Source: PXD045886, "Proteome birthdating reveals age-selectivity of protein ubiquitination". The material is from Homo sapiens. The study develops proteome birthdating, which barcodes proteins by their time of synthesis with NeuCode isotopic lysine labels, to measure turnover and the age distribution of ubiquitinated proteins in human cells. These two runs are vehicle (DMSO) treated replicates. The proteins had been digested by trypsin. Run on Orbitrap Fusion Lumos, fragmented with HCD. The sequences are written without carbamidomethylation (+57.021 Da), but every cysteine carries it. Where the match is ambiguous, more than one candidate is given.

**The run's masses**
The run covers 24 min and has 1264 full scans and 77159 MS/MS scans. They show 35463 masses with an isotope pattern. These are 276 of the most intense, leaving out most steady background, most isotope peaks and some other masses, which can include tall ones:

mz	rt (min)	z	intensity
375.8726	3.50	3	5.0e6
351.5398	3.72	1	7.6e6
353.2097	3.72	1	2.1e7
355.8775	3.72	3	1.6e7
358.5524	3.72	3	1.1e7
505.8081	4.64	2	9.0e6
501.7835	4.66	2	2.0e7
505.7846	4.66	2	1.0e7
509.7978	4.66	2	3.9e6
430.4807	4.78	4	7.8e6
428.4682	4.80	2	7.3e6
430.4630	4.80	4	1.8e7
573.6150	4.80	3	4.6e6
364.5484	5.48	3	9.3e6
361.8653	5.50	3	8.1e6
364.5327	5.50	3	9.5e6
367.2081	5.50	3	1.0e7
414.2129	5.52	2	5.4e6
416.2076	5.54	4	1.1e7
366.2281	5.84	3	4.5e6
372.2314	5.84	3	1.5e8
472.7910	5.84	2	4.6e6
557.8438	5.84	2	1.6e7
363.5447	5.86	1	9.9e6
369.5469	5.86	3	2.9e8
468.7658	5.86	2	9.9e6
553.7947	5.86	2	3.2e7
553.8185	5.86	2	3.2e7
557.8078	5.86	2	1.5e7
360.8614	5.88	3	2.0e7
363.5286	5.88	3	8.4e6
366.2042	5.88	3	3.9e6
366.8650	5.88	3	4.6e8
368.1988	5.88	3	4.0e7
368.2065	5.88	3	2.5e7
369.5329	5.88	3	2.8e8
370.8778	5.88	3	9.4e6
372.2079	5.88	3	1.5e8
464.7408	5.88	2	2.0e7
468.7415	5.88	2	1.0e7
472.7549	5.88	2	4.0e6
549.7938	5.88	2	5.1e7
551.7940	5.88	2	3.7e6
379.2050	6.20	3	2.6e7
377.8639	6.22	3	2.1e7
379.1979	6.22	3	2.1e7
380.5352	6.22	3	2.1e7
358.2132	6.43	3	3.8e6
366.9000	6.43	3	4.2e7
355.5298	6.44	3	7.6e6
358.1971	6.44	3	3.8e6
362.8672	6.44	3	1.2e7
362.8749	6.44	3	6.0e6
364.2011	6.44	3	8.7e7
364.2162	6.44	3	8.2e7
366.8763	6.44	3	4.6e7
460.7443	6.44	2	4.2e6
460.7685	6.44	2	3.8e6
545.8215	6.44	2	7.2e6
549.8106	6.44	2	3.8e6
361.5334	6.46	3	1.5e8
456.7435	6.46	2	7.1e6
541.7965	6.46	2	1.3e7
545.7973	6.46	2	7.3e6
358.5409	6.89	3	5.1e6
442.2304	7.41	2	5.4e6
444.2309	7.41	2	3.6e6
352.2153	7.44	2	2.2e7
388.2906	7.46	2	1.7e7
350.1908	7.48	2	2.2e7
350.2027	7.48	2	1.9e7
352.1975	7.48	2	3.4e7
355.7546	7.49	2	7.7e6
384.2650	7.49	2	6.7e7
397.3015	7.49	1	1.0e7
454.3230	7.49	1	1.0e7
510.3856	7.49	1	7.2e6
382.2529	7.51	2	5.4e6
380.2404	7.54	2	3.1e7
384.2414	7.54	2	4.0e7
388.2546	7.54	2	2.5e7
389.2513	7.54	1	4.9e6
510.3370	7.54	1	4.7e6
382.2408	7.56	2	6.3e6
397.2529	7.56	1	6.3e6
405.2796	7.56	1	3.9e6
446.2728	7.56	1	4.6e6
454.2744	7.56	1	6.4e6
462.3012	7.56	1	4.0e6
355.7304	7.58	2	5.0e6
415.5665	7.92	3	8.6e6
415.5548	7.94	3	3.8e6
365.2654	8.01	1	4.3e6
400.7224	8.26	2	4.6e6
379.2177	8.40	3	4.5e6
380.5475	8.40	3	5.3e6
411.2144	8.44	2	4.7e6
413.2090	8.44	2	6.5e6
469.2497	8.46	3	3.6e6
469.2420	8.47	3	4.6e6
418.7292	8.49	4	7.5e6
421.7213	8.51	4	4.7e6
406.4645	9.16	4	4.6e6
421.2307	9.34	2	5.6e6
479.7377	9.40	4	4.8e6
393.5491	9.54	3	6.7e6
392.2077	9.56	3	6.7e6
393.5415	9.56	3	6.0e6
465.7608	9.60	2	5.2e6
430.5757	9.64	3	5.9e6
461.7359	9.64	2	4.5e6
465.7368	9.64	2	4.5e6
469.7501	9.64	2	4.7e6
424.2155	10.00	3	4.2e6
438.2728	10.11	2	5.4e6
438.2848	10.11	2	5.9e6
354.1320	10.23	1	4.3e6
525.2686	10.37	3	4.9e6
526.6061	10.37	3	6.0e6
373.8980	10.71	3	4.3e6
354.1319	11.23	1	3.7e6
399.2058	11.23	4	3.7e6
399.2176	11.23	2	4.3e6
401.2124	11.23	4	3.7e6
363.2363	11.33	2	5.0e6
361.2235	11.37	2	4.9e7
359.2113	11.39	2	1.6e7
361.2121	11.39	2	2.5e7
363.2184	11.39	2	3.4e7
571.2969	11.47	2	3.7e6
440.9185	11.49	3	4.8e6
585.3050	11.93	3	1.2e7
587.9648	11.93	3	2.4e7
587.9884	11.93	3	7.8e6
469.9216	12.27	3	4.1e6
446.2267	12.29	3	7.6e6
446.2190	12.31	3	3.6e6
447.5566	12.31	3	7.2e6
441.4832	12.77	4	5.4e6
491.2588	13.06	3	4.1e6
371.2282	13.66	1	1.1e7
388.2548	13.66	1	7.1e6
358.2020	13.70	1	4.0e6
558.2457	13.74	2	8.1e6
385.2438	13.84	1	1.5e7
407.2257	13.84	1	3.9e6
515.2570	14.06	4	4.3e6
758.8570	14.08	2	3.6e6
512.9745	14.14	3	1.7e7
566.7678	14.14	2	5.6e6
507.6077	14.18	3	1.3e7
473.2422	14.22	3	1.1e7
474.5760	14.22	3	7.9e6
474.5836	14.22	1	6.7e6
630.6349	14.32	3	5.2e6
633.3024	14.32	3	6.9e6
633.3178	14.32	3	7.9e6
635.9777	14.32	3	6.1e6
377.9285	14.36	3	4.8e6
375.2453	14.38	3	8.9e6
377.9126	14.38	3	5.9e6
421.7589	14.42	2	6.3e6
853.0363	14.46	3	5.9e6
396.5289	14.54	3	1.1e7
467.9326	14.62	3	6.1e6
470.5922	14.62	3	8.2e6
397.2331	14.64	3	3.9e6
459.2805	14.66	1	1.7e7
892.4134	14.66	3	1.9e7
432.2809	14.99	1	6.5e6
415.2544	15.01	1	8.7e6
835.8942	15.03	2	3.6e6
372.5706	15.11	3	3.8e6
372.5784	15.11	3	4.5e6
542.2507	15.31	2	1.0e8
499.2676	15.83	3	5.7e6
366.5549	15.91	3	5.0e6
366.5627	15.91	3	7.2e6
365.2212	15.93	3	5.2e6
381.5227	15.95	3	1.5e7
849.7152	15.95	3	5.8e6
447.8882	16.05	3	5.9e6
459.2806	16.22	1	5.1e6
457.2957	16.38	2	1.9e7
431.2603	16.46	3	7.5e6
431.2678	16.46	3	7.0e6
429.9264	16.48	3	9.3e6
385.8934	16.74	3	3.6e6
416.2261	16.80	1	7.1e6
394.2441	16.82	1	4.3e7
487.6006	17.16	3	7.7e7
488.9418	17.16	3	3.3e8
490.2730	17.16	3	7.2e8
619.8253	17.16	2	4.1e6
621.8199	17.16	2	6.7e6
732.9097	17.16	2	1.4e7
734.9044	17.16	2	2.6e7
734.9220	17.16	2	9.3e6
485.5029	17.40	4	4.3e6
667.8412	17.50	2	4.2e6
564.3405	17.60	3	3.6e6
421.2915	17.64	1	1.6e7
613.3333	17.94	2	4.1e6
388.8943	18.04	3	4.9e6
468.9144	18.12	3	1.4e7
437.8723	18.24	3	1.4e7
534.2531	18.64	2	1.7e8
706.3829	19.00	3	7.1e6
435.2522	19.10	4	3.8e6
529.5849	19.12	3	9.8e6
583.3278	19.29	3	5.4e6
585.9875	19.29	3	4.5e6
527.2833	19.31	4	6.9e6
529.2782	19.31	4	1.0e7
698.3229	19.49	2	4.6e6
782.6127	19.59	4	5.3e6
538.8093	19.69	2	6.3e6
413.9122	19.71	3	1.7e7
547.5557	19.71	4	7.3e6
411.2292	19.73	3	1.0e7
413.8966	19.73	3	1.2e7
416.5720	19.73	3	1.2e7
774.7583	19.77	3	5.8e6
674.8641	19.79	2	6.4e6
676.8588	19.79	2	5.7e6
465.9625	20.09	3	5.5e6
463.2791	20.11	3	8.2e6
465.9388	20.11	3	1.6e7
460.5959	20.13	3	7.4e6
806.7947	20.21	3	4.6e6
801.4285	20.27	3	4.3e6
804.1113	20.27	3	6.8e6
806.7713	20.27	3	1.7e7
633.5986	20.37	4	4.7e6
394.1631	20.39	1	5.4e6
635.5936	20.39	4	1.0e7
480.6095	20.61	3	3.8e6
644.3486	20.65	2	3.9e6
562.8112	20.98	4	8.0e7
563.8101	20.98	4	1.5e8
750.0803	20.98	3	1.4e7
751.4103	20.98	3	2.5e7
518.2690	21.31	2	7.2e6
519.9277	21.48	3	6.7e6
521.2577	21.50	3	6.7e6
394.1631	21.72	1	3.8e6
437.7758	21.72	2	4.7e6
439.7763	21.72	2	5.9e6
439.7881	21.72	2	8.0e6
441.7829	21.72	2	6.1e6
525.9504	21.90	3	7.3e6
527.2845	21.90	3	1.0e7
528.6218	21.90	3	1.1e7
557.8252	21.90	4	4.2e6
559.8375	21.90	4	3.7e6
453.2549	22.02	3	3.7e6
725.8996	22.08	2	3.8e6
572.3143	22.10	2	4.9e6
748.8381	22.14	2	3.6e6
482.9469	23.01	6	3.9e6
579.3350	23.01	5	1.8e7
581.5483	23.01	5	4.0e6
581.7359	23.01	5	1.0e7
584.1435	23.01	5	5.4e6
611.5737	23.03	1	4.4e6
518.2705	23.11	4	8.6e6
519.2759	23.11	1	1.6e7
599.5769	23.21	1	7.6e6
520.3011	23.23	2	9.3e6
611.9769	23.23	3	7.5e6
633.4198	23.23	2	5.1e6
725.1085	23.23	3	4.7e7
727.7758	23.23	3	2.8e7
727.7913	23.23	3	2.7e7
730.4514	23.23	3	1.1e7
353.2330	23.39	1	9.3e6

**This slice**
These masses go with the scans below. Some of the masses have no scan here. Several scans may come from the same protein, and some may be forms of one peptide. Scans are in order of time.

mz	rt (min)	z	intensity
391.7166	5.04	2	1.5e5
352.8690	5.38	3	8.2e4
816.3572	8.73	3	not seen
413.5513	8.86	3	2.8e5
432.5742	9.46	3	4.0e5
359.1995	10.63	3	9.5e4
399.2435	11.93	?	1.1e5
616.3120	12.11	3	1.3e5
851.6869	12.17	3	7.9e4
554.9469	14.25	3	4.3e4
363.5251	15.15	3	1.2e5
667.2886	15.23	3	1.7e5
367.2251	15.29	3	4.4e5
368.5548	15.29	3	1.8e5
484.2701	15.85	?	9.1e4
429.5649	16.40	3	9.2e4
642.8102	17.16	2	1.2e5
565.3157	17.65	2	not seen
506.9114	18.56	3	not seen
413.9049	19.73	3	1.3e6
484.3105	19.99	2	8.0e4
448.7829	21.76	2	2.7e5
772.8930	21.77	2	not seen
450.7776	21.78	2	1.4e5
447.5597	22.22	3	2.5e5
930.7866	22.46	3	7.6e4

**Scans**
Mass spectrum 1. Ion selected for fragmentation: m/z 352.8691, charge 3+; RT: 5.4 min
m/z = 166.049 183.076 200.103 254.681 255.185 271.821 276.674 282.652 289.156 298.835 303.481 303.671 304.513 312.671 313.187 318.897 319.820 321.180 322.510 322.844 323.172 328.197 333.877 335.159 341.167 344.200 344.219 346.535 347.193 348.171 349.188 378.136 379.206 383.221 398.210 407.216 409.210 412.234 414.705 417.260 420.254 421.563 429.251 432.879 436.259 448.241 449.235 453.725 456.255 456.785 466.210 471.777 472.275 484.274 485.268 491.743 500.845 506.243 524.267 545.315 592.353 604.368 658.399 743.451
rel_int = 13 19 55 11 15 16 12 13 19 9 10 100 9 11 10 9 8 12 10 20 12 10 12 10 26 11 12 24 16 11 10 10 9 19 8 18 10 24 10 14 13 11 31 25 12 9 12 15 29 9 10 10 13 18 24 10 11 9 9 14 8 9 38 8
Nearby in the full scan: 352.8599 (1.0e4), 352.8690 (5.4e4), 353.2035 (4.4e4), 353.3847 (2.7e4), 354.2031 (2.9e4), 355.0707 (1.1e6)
Fragment matches:
mz,ion
417.260,y2 +K[GG]R
545.315,y3 +Q
658.399,y4 +L
429.251,y6^2+ +AQ
200.103,b2 +AQ
183.076,b2-NH3
347.193,precursor-NH3^3+
Top candidate: AQAQLQK[GG]R
Posterior probability: 95%

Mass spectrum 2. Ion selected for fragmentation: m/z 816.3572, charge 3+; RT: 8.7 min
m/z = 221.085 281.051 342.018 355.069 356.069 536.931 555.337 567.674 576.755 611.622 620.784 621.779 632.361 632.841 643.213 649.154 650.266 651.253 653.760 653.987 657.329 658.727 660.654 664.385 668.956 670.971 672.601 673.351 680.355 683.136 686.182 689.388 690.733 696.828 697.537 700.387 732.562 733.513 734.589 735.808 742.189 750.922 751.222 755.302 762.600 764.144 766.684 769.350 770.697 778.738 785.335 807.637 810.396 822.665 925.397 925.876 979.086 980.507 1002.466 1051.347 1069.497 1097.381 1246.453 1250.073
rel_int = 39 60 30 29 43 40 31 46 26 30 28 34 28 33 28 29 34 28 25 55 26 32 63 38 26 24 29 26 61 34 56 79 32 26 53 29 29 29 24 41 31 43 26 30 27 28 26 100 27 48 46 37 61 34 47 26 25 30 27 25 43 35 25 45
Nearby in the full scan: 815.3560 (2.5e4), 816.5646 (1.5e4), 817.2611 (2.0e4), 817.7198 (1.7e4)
Fragment matches: no ion series assigned
Top candidate: unknown

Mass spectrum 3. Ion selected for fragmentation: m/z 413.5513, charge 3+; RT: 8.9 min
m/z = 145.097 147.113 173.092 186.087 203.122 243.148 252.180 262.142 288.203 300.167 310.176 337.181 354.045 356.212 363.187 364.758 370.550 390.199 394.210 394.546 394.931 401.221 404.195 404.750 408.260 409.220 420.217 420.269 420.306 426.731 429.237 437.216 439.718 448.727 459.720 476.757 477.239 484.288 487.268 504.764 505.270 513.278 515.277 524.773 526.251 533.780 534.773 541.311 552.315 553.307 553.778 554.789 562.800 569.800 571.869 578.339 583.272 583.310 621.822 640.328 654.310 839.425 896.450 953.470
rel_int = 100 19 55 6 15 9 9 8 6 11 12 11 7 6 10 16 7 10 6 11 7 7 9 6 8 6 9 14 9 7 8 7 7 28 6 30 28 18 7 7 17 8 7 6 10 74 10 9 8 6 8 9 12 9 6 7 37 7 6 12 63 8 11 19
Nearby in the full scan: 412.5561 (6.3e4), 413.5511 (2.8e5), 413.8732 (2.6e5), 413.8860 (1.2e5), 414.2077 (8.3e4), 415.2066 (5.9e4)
Fragment matches:
mz,ion
147.113,y1 +K
262.142,y2 +D
363.187,y3 +T
526.251,y4 +Y
583.272,y5 +G
654.310,y6 +A
896.450,y7 +K[GG]
448.727,y7^2+
953.470,y8 +G
477.239,y8^2+
533.780,y9^2+ +I
173.092,b2 +TA
439.718,y7-H2O^2+
524.773,y9-H2O^2+
145.097,a2
300.167,GK[GG] internal
484.288,AIGK[GG] internal
Top candidate: TAIGK[GG]AGYTDK
Posterior probability: 99%

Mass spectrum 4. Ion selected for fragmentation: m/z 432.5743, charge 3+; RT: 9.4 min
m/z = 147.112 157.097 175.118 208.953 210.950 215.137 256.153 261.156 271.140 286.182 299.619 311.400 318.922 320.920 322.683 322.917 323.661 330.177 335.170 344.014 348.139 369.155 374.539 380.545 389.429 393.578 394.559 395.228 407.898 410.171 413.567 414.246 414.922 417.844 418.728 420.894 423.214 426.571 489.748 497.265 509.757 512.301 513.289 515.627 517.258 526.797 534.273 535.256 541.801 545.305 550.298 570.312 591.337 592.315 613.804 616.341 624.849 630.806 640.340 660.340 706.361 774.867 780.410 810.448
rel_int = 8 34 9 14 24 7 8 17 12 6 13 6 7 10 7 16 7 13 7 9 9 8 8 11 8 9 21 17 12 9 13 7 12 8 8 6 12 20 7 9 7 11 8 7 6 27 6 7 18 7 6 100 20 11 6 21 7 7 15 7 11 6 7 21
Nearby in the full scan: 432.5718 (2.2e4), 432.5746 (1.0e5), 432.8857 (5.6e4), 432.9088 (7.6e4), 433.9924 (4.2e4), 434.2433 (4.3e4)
Fragment matches:
mz,ion
147.112,y1 +K
261.156,y2 +N
256.153,y4^2+ +HI
640.340,y5 +E
810.448,y7 +AV
526.797,y8^2+ +K[GG]
570.312,y9^2+ +S
380.545,y9^3+
413.567,y10^3+ +V
157.097,b2 +GV
426.571,precursor-H2O^3+
Top candidate: GVSK[GG]AVEHINK
Posterior probability: 99%

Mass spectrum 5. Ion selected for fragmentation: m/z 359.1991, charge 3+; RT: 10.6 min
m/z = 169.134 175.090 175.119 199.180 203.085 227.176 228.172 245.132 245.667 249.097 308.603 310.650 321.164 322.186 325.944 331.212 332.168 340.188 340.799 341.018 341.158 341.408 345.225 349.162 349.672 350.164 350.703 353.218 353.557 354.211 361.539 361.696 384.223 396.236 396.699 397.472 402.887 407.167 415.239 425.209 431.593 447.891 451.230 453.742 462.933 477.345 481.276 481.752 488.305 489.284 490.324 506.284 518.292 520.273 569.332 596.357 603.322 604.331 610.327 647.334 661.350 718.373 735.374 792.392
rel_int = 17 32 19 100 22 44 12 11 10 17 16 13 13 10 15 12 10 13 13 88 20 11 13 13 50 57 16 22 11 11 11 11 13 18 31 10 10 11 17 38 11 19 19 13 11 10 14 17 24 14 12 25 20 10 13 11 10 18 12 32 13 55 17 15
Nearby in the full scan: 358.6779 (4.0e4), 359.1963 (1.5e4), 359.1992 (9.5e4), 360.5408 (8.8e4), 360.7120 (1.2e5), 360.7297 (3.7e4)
Fragment matches:
mz,ion
518.292,y3 +EK[GG]K
647.334,y4 +E
718.373,y5 +A
425.209,y6^2+ +M
481.752,y7^2+ +L
227.176,b2 +LL
199.180,a2
Top candidate: LLMAEEK[GG]K
Posterior probability: 55%
Other candidates: LLMAEEKK[GG], 40%
Positional isomers that this scan does not fully resolve.

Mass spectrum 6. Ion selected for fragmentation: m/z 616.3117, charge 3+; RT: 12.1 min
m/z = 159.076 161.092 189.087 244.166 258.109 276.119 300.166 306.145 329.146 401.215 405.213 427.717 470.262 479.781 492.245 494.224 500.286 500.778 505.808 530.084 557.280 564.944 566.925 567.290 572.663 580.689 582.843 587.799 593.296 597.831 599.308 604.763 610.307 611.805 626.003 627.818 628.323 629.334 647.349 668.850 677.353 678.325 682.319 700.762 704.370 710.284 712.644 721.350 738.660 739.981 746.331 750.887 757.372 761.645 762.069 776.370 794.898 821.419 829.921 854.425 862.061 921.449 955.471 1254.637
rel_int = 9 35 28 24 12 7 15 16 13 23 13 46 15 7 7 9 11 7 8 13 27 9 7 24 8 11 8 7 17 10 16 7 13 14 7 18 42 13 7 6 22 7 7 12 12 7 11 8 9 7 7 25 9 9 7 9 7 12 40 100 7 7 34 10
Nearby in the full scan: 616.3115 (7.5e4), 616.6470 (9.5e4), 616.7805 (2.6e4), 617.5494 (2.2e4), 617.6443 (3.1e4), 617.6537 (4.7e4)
Fragment matches:
mz,ion
244.166,y2 +PK
470.262,y4 +PE
757.372,y7 +EAS
854.425,y8 +P
427.717,y8^2+
955.471,y9 +T
599.308,y10^2+ +K[GG]
1254.637,y11 +G
627.818,y11^2+
677.353,y12^2+ +V
750.887,y13^2+ +F
829.921,y15^2+ +SA
189.087,b2 +TS
276.119,b3 +S
494.224,b5 +AF
593.296,b6 +V
610.307,b11^2+
258.109,b3-H2O
329.146,b4-H2O
161.092,a2
159.076,SA internal
300.166,GK[GG] internal
306.145,SAF internal
401.215,GK[GG]T internal
405.213,SAFV internal
500.286,VGK[GG]T internal
Top candidate: TSSAFVGK[GG]TPEASPEPK
Posterior probability: 99%

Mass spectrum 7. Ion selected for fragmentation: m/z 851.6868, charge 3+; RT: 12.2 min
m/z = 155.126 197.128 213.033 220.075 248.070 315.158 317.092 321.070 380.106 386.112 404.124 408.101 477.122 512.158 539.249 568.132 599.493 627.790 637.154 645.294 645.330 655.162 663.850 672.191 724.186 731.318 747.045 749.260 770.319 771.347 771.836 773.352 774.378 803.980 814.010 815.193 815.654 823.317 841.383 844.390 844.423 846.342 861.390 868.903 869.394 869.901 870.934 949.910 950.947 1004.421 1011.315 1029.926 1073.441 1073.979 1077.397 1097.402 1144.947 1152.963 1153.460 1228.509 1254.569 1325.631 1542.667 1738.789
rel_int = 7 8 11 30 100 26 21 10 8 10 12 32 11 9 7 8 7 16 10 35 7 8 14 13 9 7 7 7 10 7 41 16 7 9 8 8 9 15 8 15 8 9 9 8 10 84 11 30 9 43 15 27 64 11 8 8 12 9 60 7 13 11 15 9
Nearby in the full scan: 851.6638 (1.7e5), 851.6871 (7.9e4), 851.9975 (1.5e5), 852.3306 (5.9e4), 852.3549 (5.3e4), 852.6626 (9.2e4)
Fragment matches: no ion series assigned
Top candidate: unidentified

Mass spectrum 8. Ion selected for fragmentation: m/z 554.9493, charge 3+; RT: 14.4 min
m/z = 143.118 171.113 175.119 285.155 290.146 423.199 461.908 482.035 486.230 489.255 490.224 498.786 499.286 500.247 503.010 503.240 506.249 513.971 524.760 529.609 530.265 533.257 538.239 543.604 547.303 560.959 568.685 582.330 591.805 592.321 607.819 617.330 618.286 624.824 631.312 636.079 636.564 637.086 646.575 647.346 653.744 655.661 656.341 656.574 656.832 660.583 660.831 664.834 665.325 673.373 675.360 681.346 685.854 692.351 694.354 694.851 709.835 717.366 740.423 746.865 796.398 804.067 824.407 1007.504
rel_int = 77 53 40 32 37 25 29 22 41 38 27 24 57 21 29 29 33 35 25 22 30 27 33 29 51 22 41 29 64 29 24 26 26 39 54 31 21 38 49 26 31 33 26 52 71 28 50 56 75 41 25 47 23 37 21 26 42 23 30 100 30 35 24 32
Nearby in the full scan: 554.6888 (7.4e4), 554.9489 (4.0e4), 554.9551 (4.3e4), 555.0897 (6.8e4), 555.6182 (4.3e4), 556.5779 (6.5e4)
Fragment matches:
mz,ion
746.865,y11^2+
796.398,y12^2+ +V
171.113,b2 +AV
285.155,b3 +N
143.118,a2
Top candidate: AVNEKSCNCLLLK[GG]
Posterior probability: 80%

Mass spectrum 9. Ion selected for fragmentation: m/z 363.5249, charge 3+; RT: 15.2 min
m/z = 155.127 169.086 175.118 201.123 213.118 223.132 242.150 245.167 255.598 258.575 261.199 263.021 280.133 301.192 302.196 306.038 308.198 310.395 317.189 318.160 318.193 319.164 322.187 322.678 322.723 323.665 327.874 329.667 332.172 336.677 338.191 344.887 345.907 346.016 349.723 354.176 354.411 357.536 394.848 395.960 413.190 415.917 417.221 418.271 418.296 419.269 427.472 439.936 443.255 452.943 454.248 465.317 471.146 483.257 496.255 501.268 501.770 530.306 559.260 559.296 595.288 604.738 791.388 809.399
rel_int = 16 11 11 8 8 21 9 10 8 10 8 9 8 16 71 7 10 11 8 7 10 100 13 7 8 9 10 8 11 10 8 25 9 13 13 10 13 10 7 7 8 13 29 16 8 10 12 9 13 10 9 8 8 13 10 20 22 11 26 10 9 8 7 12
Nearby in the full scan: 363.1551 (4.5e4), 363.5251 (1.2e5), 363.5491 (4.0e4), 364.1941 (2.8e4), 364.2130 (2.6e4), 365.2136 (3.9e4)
Fragment matches:
mz,ion
155.127,y1 +K[Label:13C(6)15N(2)]
302.196,y2 +F
417.221,y3 +D
530.306,y4 +L
501.268,y8^2+
559.260,b5
280.133,b5^2+
336.677,b6^2+ +L
501.770,y8^2+ iso1
Top candidate: SGK[Label:13C(6)15N(2)]YDLDFK[Label:13C(6)15N(2)]
Posterior probability: 99%

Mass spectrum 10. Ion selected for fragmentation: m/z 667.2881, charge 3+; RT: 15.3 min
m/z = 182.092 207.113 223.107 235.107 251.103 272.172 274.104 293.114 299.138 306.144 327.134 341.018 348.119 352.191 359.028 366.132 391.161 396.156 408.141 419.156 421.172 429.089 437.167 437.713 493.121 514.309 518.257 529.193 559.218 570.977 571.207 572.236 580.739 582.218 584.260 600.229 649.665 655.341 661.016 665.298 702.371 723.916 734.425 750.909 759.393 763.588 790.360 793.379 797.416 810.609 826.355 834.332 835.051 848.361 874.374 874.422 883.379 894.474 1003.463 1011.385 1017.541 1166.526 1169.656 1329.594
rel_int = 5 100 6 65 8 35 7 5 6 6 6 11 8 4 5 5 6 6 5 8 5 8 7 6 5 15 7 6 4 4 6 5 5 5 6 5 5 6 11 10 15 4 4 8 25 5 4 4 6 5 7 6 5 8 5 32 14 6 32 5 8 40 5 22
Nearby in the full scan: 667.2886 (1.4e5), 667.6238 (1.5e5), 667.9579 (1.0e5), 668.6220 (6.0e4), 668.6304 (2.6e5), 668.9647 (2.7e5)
Fragment matches:
mz,ion
272.172,y2 +PR
514.309,y3 +K[GG]
702.371,y5 +GM
759.393,y6 +G
874.422,y7 +D
437.713,y7^2+
1003.463,y8 +E
1166.526,y9 +Y
1329.594,y10 +Y
665.298,y10^2+
883.379,y14^2+
235.107,b2 +AY
306.144,b3 +A
421.172,b4 +D
834.332,b7 +SYY
874.374,y14-H2O^2+
207.113,a2
223.107,SY-CO internal
251.103,SY internal
274.104,ADS internal
293.114,YE internal
299.138,YY-CO internal
327.134,YY internal
348.119,DSY-H2O internal
366.132,DSY internal
408.141,YED internal
437.167,YADS internal
529.193,DSYY internal
571.207,YYED internal
Top candidate: AYADSYYYEDGGMK[GG]PR
Posterior probability: 99%

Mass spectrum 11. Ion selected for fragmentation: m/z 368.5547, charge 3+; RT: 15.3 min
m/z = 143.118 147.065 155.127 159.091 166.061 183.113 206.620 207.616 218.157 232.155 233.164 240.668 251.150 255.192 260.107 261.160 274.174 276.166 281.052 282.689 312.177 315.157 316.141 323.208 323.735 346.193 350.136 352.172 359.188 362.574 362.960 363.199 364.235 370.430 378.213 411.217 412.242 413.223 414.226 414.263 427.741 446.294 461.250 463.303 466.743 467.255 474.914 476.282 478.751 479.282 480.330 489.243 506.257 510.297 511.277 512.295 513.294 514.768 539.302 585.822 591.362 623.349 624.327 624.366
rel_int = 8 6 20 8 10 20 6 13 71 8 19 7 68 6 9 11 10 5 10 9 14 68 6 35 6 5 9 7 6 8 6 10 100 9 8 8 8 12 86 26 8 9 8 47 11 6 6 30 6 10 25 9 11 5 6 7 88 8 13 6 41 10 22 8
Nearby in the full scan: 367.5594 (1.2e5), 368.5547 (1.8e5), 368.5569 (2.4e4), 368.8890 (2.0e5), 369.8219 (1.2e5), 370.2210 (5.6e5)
Fragment matches:
mz,ion
155.127,y1 +K[Label:13C(6)15N(2)]
315.157,y2 +C
414.226,y3 +V
207.616,y3^2+
513.294,y4 +V
251.150,b2 +LH
364.235,b3 +I
463.303,b4 +V
232.155,b4^2+
591.362,b5 +Q
624.327,y5-NH3
260.107,VC internal
Top candidate: LHIVQVVCK[Label:13C(6)15N(2)]
Posterior probability: 99%

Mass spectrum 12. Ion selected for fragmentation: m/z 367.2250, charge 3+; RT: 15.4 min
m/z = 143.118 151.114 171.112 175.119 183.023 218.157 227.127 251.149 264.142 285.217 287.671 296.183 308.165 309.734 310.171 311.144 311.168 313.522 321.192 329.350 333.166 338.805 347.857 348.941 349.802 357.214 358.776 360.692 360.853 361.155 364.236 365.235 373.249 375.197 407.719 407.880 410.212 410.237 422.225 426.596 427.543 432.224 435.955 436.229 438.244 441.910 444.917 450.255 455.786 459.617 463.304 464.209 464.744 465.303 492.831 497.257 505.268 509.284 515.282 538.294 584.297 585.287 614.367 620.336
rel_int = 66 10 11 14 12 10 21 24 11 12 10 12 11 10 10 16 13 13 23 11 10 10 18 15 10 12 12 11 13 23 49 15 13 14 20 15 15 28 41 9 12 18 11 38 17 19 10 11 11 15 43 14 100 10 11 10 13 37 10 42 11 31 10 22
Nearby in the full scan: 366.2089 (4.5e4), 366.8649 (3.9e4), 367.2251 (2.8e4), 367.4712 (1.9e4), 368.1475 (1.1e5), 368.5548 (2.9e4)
Relative to scan 11, the neutral mass is about 3.99 Da lighter. The peaks in common include that scan's b2, b3 and b4. Shifted by that mass: that scan's y2 to 311.168, y3 to 410.237.
Fragment matches:
mz,ion
311.168,y2 +CK[Label:2H(4)]
410.237,y3 +V
251.149,b2 +LH
364.236,b3 +I
463.304,b4 +V
296.183,b5^2+ +Q
620.336,y5-NH3
287.671,b5-NH3^2+
Top candidate: LHIVQVVCK[Label:2H(4)]
Posterior probability: 98%

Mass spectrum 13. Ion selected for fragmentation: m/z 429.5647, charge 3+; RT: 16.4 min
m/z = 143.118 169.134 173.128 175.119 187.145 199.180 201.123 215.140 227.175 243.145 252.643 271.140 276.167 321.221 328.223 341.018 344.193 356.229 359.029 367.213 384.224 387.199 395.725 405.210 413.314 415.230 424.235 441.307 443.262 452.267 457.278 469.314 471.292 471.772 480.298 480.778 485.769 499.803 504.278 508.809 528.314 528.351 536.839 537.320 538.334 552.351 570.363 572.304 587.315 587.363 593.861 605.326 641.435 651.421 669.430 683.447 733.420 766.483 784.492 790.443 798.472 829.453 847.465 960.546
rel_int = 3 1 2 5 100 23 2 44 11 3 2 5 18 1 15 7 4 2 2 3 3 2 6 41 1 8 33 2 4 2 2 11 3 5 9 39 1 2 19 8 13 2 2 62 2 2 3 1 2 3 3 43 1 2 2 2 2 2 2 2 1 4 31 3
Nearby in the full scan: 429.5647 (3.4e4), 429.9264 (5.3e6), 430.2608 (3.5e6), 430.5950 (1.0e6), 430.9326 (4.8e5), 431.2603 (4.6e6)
Fragment matches: no ion series assigned
Top candidate: unidentified

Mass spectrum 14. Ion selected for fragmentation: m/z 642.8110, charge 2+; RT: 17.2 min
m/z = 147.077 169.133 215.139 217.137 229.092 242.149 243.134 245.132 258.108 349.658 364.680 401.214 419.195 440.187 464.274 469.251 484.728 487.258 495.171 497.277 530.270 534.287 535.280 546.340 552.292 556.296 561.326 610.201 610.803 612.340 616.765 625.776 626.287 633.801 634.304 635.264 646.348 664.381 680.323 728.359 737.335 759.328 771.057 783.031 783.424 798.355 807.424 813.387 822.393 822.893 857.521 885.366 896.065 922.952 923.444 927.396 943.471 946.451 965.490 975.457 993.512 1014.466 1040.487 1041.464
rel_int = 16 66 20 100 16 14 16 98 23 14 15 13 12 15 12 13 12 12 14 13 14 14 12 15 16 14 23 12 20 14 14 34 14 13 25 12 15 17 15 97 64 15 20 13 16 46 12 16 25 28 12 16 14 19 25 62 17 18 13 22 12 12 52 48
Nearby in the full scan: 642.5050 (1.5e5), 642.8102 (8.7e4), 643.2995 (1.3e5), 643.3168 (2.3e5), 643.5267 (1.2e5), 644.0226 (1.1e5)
Fragment matches:
mz,ion
552.292,y5
798.355,y7 +MD
927.396,y8 +E
1040.487,y9 +I
245.132,b2 +LM
487.258,b4 +IE
534.287,y5-H2O
469.251,b4-H2O
217.137,a2
633.801,precursor-H2O^2+
Top candidate: LMIEMDGTENK[Label:2H(4)]
Posterior probability: 45%

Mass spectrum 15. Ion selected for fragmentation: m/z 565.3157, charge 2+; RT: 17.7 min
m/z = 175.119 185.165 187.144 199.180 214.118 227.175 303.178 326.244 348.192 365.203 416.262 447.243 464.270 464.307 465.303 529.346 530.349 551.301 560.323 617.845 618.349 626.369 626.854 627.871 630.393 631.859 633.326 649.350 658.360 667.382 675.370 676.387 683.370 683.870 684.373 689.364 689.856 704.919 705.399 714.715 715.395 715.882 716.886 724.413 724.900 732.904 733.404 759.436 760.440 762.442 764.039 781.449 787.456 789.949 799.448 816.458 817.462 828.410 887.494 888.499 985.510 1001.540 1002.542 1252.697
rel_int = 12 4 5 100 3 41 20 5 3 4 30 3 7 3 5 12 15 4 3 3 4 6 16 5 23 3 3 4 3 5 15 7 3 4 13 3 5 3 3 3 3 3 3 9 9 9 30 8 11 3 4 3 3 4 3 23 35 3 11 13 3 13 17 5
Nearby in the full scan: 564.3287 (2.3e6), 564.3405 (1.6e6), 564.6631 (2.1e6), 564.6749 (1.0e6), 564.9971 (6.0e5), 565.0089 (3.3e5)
Fragment matches:
mz,ion
175.119,y1 +R
303.178,y2 +Q
416.262,y3 +L
529.346,y4 +L
630.393,y5 +T
759.436,y6 +E
816.458,y7 +G
887.494,y8 +A
1001.540,y9 +N
Top candidate: KNAGETLLQR
Posterior probability: 90%

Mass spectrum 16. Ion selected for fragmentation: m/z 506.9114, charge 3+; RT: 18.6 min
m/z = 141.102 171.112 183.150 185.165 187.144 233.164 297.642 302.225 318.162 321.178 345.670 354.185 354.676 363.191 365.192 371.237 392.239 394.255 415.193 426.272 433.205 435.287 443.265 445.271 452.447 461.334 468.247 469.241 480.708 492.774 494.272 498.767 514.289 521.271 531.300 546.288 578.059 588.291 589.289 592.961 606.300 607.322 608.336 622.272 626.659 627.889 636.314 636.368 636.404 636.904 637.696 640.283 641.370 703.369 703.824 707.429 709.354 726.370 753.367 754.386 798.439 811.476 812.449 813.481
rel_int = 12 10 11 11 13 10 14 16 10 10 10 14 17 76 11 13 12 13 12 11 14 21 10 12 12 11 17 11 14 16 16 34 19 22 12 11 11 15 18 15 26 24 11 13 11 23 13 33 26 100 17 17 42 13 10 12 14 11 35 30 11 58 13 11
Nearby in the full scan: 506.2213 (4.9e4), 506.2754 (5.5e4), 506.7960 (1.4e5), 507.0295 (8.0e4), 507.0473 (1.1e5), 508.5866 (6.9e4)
Fragment matches: no ion series assigned
Top candidate: unidentified

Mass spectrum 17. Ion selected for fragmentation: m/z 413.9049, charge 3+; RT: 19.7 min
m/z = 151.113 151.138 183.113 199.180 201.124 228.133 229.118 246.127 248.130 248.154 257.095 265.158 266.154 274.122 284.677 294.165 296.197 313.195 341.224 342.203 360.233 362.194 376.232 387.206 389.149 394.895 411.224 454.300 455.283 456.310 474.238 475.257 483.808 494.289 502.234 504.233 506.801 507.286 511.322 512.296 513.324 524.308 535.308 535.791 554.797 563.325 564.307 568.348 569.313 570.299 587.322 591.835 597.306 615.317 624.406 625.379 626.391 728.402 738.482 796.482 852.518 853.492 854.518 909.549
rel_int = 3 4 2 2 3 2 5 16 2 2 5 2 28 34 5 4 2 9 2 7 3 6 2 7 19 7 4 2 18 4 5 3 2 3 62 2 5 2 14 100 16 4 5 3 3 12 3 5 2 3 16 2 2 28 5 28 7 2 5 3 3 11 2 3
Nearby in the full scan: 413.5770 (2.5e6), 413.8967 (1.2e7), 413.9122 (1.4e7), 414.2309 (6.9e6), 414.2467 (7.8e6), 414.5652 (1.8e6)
Fragment matches:
mz,ion
511.322,y4
624.406,y5 +L
341.224,y6^2+ +G
494.289,y4-NH3
Top candidate: DAGTITGLNVLR[Label:13C(6)15N(4)]
Posterior probability: 25%

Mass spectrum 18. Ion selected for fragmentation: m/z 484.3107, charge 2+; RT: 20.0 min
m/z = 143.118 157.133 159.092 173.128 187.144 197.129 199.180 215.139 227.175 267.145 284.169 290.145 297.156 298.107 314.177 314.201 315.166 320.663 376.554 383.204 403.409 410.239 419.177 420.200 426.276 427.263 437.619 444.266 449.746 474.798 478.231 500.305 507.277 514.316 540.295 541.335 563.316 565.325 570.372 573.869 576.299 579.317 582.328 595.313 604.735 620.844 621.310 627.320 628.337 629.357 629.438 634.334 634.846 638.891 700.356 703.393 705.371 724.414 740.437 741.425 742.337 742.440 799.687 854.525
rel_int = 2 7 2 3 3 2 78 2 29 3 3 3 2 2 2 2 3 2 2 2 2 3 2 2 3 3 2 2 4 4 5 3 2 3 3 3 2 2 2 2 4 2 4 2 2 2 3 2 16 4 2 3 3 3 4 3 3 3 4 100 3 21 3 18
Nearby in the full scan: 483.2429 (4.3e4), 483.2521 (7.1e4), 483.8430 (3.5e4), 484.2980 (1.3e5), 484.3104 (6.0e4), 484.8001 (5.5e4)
Fragment matches:
mz,ion
314.201,y2 +YK[Label:2H(4)]
514.316,y4 +SL
854.525,y7 +IIN
227.175,b2 +LI
541.335,b5 +INS
724.414,y6-NH3
199.180,a2
297.156,INS-H2O internal
315.166,INS internal
478.231,NSLY internal
Top candidate: LIINSLYK[Label:2H(4)]
Posterior probability: 98%

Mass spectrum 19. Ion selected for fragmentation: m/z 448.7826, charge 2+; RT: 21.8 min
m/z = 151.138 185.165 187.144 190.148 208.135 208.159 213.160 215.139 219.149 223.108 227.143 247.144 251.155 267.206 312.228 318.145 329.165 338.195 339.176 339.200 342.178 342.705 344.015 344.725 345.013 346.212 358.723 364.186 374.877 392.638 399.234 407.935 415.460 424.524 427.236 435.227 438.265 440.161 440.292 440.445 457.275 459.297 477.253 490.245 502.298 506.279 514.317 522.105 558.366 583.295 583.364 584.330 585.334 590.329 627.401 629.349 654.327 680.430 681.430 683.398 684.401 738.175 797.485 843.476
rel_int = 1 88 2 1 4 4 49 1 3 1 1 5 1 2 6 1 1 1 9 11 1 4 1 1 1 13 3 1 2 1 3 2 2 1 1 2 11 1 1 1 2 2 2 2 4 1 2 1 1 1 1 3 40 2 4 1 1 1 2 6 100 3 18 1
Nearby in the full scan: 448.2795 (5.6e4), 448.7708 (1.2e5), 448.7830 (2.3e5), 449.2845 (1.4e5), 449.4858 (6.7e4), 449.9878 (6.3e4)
Fragment matches:
mz,ion
151.138,y1 +K[Label:2H(4)]
208.159,y2 +G
339.200,y3 +M
438.265,y4 +V
585.334,y5 +F
684.401,y6 +V
342.705,y6^2+
797.485,y7 +L
213.160,b2 +VL
312.228,b3 +V
459.297,b4 +F
558.366,b5 +V
190.148,y2-H2O
185.165,a2
219.149,VF-CO internal
247.144,VF internal
346.212,VFV internal
477.253,VFVM internal
Top candidate: VLVFVMGK[Label:2H(4)]
Posterior probability: 99%

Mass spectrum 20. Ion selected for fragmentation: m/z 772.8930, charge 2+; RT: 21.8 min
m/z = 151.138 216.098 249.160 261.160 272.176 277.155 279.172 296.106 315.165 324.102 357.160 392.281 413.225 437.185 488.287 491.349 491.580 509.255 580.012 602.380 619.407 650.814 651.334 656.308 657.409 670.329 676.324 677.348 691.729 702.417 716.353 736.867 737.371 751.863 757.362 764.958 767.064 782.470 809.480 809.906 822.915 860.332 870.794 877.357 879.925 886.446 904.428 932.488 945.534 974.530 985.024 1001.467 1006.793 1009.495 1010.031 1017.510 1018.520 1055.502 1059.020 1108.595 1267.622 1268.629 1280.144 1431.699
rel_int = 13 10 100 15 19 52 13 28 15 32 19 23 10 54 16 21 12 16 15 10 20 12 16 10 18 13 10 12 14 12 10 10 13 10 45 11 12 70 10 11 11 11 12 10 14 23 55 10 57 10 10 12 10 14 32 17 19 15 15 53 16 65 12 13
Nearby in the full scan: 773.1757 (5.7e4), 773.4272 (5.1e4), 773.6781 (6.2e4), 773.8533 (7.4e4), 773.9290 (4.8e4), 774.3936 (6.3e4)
Fragment matches:
mz,ion
151.138,y1 +K[Label:2H(4)]
392.281,y3 +LQ
491.349,y4 +V
619.407,y5 +Q
782.470,y6 +Y
945.534,y7 +Y
1108.595,y8 +Y
1268.629,y9 +C
1431.699,y10 +Y
716.353,y10^2+
277.155,b2 +LY
437.185,b3 +C
602.380,y5-NH3
249.160,a2
296.106,YC-CO internal
324.102,YC internal
Top candidate: LYCYYYQVLQK[Label:2H(4)]
Posterior probability: 99%

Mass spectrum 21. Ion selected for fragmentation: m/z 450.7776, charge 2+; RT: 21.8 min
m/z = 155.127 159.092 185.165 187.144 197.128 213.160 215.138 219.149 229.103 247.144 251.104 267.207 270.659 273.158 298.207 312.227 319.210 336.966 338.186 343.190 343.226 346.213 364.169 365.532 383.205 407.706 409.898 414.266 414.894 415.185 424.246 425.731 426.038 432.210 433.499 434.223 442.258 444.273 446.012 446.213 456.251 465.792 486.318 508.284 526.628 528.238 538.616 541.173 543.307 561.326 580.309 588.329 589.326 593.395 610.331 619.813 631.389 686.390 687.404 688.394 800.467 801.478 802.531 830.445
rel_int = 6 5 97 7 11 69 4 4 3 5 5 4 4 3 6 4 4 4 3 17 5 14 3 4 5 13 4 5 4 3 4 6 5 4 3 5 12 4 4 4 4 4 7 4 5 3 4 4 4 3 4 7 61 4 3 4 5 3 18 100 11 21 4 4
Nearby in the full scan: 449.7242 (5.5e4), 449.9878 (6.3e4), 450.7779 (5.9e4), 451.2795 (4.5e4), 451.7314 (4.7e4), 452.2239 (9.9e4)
Against scan 19, the neutral mass is about 3.99 Da heavier. The peaks in common include that scan's b2 and b3. Moved by the same mass: scan 19's y1 to 155.127, y3 to 343.190, y4 to 442.258, y5 to 589.326, y6 to 688.394.
Fragment matches:
mz,ion
155.127,y1 +K[Label:13C(6)15N(2)]
343.190,y3 +MG
442.258,y4 +V
589.326,y5 +F
688.394,y6 +V
801.478,y7 +L
213.160,b2 +VL
312.227,b3 +V
424.246,y4-H2O
185.165,a2
219.149,VF-CO internal
247.144,VF internal
346.213,VFV internal
Top candidate: VLVFVMGK[Label:13C(6)15N(2)]
Posterior probability: 99%

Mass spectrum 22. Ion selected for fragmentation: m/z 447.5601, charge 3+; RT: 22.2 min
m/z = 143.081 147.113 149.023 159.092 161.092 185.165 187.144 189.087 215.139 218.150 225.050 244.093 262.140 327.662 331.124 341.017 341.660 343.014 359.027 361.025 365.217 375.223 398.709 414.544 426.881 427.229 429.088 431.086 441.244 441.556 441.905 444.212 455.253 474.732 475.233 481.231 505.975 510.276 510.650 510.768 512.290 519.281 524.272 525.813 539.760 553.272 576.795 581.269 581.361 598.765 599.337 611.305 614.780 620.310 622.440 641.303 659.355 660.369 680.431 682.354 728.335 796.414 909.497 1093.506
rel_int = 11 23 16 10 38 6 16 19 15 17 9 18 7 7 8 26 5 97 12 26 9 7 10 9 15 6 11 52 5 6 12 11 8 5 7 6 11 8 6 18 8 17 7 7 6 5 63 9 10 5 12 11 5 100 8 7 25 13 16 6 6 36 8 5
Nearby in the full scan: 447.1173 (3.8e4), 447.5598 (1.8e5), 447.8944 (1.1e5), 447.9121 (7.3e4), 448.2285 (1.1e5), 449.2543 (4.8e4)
Fragment matches:
mz,ion
147.113,y1 +K
218.150,y2 +A
365.217,y3 +F
512.290,y4 +F
659.355,y5 +F
796.414,y6 +H
398.709,y6^2+
909.497,y7 +I
455.253,y7^2+
519.281,y8^2+ +Q
576.795,y9^2+ +D
620.310,y10^2+ +S
189.087,b2 +TS
341.660,b6^2+
510.768,y8-NH3^2+
611.305,y10-H2O^2+
161.092,a2
441.556,precursor-H2O^3+
244.093,DQ internal
331.124,SDQ internal
Top candidate: TSDQIHFFFAK
Posterior probability: 99%

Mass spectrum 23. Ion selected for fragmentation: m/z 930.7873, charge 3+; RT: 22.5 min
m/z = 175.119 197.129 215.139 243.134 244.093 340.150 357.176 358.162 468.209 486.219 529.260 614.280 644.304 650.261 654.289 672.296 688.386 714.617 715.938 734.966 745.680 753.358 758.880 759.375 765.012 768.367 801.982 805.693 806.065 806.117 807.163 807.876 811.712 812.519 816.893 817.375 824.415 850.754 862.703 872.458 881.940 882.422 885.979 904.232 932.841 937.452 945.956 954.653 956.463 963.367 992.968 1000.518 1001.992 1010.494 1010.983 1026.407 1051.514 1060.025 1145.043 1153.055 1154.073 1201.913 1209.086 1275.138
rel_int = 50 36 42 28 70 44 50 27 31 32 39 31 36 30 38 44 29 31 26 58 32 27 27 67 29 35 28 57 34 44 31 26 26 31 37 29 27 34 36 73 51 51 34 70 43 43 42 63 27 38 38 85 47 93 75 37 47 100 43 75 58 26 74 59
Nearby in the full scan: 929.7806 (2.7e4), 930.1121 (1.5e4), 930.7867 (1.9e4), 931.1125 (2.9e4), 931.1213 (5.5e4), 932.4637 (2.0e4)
Fragment matches:
mz,ion
175.119,y1 +R
1060.025,y18^2+
672.296,b5
1051.514,y18-NH3^2+
654.289,b5-H2O
768.367,b6-NH3
644.304,a5
Top candidate: QEDWILAYSQDQKLYSSAEFGRR
Posterior probability: 20%
Other candidates: QDLEAAYHITDIHEALALSEVGNDR[Label:13C(6)15N(4)], 10%
More than one peptide fits the precursor and some of the fragments.

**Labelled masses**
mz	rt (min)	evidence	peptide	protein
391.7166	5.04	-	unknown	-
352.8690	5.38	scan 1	AQAQLQK[GG]R	CCDC50
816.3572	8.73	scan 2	unknown	-
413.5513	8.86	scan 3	TAIGK[GG]AGYTDK	ENO1
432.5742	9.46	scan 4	GVSK[GG]AVEHINK	ENO1
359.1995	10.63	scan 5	LLMAEEK[GG]K (site uncertain)	CCDC50 (or a close relative)
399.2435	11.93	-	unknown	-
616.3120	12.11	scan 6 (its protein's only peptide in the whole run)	TSSAFVGK[GG]TPEASPEPK	PSMD1 (rests on one peptide)
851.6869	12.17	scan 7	unknown	-
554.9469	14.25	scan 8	AVNEKSCNCLLLK[GG] (uncertain)	ENO1, if the peptide is right
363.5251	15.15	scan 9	SGK[Label:13C(6)15N(2)]YDLDFK[Label:13C(6)15N(2)]	ENO1
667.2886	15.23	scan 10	AYADSYYYEDGGMK[GG]PR	CCDC50
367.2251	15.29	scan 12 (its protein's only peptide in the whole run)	LHIVQVVCK[Label:2H(4)]	CLIC1 (rests on one peptide)
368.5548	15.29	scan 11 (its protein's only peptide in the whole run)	LHIVQVVCK[Label:13C(6)15N(2)]	CLIC1 (rests on one peptide)
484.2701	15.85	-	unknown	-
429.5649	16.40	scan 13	unknown	-
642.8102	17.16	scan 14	LMIEMDGTENK[Label:2H(4)] (only a guess)	ENO1, if the peptide is right
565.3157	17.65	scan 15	KNAGETLLQR	BCORL1 (or a close relative)
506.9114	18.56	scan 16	unknown	-
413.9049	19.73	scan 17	DAGTITGLNVLR[Label:13C(6)15N(4)] (only a guess)	HSPA2, if the peptide is right
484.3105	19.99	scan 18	LIINSLYK[Label:2H(4)]	HSP90B1
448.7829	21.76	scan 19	VLVFVMGK[Label:2H(4)]	PFN2
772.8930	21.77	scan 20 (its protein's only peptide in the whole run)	LYCYYYQVLQK[Label:2H(4)]	POGLUT3 (rests on one peptide)
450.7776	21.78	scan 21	VLVFVMGK[Label:13C(6)15N(2)]	PFN2
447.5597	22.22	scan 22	TSDQIHFFFAK	SERPINC1
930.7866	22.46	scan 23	QEDWILAYSQDQKLYSSAEFGRR (only a guess)	-

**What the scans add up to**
- Scans 1, 5 and 10: 3 peptides of Coiled-coil domain-containing protein 50 (CCDC50, Q8IVM0). These scans cover residues 69-76, 139-154 and 208-215 of its 306 residues. 1 of the peptides could also come from a close relative.
- Scans 3, 4 and 9: 3 peptides of Alpha-enolase (ENO1, P06733). These scans cover residues 61-71, 229-239 and 254-262 of its 434 residues. Scans 8 and 14 may belong here too.